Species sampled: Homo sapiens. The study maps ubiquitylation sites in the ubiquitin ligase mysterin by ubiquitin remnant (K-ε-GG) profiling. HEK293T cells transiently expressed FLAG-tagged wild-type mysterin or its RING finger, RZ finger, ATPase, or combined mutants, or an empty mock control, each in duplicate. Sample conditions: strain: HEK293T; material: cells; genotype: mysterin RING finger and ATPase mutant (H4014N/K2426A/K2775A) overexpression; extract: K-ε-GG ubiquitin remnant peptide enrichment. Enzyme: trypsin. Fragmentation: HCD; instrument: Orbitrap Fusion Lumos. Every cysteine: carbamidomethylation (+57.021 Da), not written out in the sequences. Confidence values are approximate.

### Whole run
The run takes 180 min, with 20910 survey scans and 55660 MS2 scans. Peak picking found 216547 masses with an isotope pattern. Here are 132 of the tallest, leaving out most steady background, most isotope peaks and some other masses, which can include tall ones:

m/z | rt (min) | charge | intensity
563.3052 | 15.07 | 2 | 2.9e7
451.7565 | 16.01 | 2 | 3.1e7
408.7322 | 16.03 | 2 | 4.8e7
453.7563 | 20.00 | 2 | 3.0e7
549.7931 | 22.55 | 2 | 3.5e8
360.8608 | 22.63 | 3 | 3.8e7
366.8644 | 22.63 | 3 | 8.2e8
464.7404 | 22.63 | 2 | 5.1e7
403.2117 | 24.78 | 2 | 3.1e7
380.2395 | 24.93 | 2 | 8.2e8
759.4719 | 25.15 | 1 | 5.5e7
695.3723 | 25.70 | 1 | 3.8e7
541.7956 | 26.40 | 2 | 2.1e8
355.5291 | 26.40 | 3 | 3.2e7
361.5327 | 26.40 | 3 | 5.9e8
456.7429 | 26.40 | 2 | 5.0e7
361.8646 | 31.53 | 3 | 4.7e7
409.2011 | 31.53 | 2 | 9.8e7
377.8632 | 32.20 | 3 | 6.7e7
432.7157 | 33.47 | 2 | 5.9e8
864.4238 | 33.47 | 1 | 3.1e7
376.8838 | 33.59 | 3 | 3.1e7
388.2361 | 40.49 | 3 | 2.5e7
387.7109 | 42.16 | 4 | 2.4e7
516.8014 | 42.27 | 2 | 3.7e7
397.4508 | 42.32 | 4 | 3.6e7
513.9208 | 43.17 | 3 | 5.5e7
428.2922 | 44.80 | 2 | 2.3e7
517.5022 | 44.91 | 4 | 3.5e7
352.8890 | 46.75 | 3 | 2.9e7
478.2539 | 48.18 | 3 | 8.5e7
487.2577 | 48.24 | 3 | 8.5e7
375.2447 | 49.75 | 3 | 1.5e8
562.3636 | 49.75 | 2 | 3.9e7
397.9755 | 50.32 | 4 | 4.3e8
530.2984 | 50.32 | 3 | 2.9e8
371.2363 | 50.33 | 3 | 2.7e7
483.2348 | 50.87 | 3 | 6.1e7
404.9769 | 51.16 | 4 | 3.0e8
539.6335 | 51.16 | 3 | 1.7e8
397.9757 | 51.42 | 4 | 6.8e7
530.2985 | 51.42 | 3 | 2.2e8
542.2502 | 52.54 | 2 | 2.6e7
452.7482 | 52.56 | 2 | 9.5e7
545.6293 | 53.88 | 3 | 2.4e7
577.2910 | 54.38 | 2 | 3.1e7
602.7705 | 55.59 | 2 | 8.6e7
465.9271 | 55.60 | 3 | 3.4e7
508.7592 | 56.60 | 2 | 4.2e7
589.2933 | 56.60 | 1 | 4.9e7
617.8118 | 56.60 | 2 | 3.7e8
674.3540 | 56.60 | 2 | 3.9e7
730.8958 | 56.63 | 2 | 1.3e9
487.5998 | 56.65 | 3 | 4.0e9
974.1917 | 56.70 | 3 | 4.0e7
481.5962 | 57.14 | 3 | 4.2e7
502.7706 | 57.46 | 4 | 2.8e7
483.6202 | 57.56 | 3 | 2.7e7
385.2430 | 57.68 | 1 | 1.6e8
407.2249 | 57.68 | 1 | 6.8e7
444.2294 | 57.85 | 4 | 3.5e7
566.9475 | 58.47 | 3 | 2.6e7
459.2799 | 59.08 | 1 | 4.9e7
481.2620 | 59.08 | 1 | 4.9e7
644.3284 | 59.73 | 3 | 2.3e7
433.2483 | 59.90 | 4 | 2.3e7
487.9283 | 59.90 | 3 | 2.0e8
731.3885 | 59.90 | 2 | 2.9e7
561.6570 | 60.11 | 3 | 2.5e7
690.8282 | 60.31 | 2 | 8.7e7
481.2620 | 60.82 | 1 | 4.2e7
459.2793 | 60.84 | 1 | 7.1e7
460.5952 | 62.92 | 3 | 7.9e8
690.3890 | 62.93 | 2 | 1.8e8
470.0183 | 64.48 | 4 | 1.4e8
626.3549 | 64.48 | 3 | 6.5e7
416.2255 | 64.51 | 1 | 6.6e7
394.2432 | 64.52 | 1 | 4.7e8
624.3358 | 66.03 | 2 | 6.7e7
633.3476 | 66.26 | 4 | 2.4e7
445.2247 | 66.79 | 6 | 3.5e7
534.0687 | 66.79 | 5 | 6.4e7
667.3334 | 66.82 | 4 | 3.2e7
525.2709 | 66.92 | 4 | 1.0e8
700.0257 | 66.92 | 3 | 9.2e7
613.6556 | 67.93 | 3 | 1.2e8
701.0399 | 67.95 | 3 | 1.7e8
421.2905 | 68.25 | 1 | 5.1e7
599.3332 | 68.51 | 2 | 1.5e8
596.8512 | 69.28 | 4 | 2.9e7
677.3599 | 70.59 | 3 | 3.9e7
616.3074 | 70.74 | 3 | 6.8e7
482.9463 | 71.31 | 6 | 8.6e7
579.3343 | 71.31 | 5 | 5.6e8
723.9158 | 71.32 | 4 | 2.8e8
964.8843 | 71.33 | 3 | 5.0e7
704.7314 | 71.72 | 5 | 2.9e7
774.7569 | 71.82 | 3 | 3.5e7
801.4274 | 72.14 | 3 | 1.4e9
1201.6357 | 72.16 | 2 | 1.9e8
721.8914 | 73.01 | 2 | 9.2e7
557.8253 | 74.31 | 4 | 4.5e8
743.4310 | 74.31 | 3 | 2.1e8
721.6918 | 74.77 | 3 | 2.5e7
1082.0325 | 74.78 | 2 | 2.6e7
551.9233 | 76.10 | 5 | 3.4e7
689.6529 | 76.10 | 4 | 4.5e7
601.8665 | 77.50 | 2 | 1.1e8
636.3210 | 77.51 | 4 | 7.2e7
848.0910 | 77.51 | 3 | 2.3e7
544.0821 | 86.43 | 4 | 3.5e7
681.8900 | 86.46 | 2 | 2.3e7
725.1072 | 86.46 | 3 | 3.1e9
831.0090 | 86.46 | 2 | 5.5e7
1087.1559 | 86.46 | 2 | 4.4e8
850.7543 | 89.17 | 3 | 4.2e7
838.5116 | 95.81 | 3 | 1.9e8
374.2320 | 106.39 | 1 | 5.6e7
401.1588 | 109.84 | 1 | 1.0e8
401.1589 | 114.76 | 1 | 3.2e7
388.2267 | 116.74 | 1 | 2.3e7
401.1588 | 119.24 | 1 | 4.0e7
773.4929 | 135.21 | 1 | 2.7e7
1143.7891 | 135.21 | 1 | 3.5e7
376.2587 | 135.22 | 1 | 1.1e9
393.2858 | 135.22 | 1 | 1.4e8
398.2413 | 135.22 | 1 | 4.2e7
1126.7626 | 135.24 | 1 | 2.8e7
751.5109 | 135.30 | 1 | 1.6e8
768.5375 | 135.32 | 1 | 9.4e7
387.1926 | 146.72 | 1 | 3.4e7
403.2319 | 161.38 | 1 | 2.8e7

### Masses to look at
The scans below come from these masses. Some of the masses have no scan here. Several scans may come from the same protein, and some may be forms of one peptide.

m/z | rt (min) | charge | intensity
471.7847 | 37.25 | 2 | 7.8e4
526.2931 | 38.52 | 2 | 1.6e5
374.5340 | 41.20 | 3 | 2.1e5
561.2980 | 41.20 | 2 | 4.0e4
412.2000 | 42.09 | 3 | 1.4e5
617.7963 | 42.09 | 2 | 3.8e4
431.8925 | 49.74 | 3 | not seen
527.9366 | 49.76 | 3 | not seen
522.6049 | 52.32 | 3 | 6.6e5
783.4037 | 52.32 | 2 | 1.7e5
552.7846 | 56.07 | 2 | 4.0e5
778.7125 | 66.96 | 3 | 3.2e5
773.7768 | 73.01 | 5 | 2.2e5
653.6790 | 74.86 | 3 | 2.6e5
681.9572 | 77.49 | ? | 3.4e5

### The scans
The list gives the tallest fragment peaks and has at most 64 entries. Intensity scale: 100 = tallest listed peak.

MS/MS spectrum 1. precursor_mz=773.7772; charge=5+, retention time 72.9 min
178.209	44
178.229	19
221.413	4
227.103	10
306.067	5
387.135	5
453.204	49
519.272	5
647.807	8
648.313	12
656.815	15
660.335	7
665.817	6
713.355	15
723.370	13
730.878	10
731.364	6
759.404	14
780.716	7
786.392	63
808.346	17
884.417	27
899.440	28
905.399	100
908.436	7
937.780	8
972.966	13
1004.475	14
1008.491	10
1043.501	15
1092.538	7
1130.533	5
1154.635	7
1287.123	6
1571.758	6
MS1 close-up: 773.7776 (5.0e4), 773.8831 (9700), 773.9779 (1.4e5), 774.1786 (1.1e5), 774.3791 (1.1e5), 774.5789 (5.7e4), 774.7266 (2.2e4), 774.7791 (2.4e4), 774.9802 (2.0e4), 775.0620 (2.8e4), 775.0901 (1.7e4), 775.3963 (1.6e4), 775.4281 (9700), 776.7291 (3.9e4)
Proposed peptide: DVFHNHGIHATTIQPEFASVGSK[GG]SSVVPCELACR, probability 90%
Assigned peaks: 519.272 y4+; 648.313 y5+; 808.346 y6+; 905.399 y7+; 453.204 y7++; 1004.475 y8+; 665.817 b12++; 786.392 b14++; 899.440 b16++; 972.966 b17++; 1008.491 b18++; 656.815 b12-H2O++; 713.355 b13-H2O++; 1043.501 b19-NH3++; 1092.538 b20-H2O++; 227.103 int PE; 387.135 int PCE

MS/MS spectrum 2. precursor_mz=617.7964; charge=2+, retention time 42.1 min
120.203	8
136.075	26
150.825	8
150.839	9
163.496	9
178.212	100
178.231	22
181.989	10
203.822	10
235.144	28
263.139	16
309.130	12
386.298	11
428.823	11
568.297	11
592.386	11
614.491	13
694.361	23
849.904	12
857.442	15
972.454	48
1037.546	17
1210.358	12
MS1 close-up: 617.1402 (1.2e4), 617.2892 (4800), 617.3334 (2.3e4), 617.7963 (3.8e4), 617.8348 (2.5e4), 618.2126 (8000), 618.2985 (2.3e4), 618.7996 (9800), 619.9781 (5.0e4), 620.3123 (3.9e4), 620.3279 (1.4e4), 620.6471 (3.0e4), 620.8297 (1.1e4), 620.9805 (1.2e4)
Proposed peptide: YVDYGGYK[GG]R, probability 90%
Assigned peaks: 694.361 y5+; 857.442 y6+; 972.454 y7+; 263.139 b2+; 235.144 a2+; 136.075 immonium Y

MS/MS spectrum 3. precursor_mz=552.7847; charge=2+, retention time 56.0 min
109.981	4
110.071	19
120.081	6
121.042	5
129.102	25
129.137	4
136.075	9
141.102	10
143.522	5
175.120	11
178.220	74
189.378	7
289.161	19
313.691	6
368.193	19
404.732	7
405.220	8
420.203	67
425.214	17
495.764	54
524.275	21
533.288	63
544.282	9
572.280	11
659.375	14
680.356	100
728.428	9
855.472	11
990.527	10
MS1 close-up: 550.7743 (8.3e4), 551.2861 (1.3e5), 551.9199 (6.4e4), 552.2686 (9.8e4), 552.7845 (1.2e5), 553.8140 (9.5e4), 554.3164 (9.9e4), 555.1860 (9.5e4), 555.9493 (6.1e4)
Proposed peptide: [Gln->pyro-Glu]-QAK[GG]FIMNR, probability 99%
Assigned peaks: 175.120 y1+; 289.161 y2+; 420.203 y3+; 533.288 y4+; 680.356 y5+; 425.214 b3+; 572.280 b4+; 120.081 immonium F

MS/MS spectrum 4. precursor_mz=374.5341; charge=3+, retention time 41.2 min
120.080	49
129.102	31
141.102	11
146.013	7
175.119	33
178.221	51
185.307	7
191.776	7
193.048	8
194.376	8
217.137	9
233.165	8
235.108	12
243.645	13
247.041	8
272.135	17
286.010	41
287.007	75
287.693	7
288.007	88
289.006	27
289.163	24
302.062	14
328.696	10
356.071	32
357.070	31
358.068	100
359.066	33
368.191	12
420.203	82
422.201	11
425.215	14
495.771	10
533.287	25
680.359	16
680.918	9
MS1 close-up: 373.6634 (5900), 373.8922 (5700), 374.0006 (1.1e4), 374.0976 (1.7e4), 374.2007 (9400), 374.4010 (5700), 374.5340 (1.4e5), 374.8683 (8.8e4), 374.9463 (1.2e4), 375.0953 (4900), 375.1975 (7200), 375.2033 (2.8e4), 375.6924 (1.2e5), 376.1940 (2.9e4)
Compared with scan 3, this peptide measures about 17.03 Da heavier. Shared peaks include that scan's y1+, y2+, y3+, y4+ and y5+.
Proposed peptide: QAK[GG]FIMNR, probability 99%
Assigned peaks: 175.119 y1+; 289.163 y2+; 420.203 y3+; 533.287 y4+; 680.359 y5+; 272.135 y2-NH3+; 425.215 b3-NH3+; 120.080 immonium F

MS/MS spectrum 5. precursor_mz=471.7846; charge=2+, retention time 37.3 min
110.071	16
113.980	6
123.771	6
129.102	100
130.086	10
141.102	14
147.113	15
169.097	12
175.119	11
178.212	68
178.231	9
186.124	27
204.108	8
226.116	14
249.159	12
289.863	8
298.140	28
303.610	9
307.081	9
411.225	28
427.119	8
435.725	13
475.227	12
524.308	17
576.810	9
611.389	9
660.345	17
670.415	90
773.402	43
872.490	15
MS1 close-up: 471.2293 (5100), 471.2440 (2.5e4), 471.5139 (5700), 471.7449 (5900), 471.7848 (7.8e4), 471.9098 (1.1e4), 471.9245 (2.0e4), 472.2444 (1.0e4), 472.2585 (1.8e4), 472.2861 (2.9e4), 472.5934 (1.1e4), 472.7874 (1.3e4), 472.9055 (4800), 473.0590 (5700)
Proposed peptide: not identified

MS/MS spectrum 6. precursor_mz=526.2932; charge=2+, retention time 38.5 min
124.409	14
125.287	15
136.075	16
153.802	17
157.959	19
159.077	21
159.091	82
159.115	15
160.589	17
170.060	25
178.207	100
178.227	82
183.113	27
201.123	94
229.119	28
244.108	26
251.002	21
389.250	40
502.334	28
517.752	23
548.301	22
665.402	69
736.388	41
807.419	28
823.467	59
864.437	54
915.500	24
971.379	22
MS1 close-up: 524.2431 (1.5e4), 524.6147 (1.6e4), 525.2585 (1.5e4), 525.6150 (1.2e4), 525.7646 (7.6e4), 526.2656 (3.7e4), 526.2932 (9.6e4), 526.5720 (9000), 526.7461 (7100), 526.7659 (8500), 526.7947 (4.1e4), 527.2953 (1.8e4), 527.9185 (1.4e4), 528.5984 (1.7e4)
Proposed peptide: EVSAYIK[GG]K, probability 55% / EVSAYIKK[GG], probability 45%
Assigned peaks for the leading candidate: 389.250 y2+; 502.334 y3+; 665.402 y4+; 823.467 y6+; 229.119 b2+; 201.123 a2+; 136.075 immonium Y

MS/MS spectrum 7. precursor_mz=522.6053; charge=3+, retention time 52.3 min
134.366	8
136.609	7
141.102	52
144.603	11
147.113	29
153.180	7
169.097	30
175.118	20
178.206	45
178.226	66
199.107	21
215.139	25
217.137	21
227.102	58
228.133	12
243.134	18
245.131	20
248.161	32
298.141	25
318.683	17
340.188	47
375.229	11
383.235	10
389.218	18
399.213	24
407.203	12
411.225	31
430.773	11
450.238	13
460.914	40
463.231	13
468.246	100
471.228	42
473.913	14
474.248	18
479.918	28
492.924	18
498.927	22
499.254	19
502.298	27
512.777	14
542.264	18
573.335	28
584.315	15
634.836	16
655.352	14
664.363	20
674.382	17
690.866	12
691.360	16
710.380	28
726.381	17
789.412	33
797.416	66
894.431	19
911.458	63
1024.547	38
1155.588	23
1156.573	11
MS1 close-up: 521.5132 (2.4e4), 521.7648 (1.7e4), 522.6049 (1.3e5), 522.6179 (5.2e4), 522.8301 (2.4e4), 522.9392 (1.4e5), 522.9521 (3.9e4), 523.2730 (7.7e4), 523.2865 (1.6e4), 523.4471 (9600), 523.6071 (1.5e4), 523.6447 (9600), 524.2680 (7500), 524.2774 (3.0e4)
Proposed peptide: APEIMLNSK[GG]GYTK, probability 99%
Assigned peaks: 147.113 y1+; 248.161 y2+; 468.246 y4+; 710.380 y5+; 797.416 y6+; 399.213 y6++; 911.458 y7+; 1024.547 y8+; 512.777 y8++; 634.836 y10++; 498.927 y12+++; 169.097 b2+; 298.141 b3+; 411.225 b4+; 542.264 b5+; 655.352 b6+; 1155.588 b10+; 450.238 y4-H2O+; 894.431 y7-NH3+; 141.102 a2+; 199.107 int PE-CO; 215.139 int EI-CO; 217.137 int IM-CO; 227.102 int PE; 228.133 int LN; 243.134 int EI; 245.131 int IM; 340.188 int PEI; 463.231 int K[GG]GY; 471.228 int PEIM; 584.315 int PEIML

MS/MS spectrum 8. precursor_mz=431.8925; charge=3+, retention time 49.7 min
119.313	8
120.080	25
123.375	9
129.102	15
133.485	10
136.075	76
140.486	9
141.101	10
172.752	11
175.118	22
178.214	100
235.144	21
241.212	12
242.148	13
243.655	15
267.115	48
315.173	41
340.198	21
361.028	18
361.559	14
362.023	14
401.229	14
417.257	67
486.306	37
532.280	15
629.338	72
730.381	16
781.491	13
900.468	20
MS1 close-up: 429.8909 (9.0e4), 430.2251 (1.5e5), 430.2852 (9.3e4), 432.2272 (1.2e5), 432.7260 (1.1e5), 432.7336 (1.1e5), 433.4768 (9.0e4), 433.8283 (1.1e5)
Proposed peptide: MYVGLTPDK[GG]R, probability 99%
Assigned peaks: 175.118 y1+; 417.257 y2+; 532.280 y3+; 629.338 y4+; 315.173 y4++; 730.381 y5+; 267.115 a2+; 136.075 immonium Y

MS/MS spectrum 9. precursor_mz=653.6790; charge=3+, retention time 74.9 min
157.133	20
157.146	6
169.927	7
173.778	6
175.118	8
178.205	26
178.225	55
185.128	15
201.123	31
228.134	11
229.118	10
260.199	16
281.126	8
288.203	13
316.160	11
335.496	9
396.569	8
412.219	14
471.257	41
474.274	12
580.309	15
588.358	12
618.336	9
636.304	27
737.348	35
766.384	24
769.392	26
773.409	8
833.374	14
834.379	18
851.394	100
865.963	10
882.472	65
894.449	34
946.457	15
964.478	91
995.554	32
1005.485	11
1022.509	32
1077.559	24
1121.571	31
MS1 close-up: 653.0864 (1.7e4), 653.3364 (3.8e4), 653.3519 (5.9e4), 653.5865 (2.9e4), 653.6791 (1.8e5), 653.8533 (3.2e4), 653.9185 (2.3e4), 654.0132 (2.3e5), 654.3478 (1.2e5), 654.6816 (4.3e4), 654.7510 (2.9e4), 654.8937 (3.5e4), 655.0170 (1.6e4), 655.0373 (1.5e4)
Proposed peptide: DLK[GG]PSNLLLNTTCDLK, probability 50% / DLK[GG]PSNLLINTTCDLK, probability 50%
Assigned peaks for the leading candidate: 260.199 y2+; 636.304 y5+; 737.348 y6+; 851.394 y7+; 964.478 y8+; 1077.559 y9+; 865.963 y14++; 229.118 b2+; 471.257 b3+; 769.392 b6+; 882.472 b7+; 995.554 b8+; 833.374 y7-H2O+; 834.379 y7-NH3+; 946.457 y8-H2O+; 201.123 a2+; 228.134 int NL; 412.219 int PSNL

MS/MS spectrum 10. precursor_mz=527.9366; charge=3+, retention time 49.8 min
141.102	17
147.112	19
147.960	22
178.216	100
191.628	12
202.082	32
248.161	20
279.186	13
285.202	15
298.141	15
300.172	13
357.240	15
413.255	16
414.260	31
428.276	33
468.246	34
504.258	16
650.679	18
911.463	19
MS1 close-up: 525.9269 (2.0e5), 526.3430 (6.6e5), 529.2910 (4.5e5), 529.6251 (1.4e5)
Compared with scan 7, the neutral mass is about 15.99 Da heavier. Shared peaks include that scan's b3+, y1+, y2+, y4+ and y7+.
Proposed peptide: APEIM[Oxidation]LNSK[GG]GYTK, probability 90%
Assigned peaks: 147.112 y1+; 248.161 y2+; 468.246 y4+; 911.463 y7+; 298.141 b3+; 504.258 y8-NH3++; 141.102 a2+

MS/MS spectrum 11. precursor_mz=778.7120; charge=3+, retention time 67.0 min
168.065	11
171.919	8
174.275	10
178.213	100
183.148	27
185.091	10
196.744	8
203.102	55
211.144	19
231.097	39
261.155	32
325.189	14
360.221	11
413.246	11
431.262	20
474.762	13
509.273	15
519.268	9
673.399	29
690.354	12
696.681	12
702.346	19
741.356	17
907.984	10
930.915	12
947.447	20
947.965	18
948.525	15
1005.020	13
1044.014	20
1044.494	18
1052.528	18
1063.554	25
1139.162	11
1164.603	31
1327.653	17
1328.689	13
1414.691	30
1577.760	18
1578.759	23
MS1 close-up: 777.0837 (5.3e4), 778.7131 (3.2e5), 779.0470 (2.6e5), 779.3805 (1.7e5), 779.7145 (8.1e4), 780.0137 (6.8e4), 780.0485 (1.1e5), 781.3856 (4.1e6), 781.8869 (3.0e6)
Proposed peptide: TEPINTTYSYTDFQK[GG]AVNK, probability 99%
Assigned peaks: 261.155 y2+; 360.221 y3+; 431.262 y4+; 673.399 y5+; 948.525 y7+; 474.762 y7++; 1063.554 y8+; 1164.603 y9+; 1327.653 y10+; 1414.691 y11+; 1577.760 y12+; 947.447 y15++; 1052.528 y17++; 231.097 b2+; 1044.014 y17-NH3++; 203.102 a2+; 183.148 int PI-CO; 211.144 int PI; 325.189 int PIN; 1578.759 y12+ 13C

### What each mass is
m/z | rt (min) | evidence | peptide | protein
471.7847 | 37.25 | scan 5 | unassigned | -
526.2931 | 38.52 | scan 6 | EVSAYIK[GG]K (site uncertain) | EEF1A2
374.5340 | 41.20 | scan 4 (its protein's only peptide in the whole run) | QAK[GG]FIMNR | RSL24D1 (rests on one peptide)
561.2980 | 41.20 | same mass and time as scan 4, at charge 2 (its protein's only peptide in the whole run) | QAK[GG]FIMNR | RSL24D1 (rests on one peptide)
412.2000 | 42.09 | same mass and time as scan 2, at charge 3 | YVDYGGYK[GG]R | AKAP1
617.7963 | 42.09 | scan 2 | YVDYGGYK[GG]R | AKAP1
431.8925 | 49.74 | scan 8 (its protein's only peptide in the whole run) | MYVGLTPDK[GG]R | TOP3A (rests on one peptide)
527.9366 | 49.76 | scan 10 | APEIM[Oxidation]LNSK[GG]GYTK | MAPK3 (or a close relative)
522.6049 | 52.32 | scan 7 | APEIMLNSK[GG]GYTK | MAPK3 (or a close relative)
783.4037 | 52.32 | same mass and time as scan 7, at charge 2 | APEIMLNSK[GG]GYTK | MAPK3 (or a close relative)
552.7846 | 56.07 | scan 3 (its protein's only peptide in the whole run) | [Gln->pyro-Glu]-QAK[GG]FIMNR | RSL24D1 (rests on one peptide)
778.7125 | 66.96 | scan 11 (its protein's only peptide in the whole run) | TEPINTTYSYTDFQK[GG]AVNK | DCAF16 (rests on one peptide)
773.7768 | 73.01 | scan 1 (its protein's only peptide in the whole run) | DVFHNHGIHATTIQPEFASVGSK[GG]SSVVPCELACR | SLC30A1 (rests on one peptide)
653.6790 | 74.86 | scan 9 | DLK[GG]PSNLLLNTTCDLK (I or L uncertain) | MAPK3 (or a close relative)
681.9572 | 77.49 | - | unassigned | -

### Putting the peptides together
- Scans 7, 9 and 10: 2 peptides of Mitogen-activated protein kinase 3 (MAPK3, P27361). These scans cover residues 166-181 and 212-224 of its 379 residues. Each could also come from a close relative.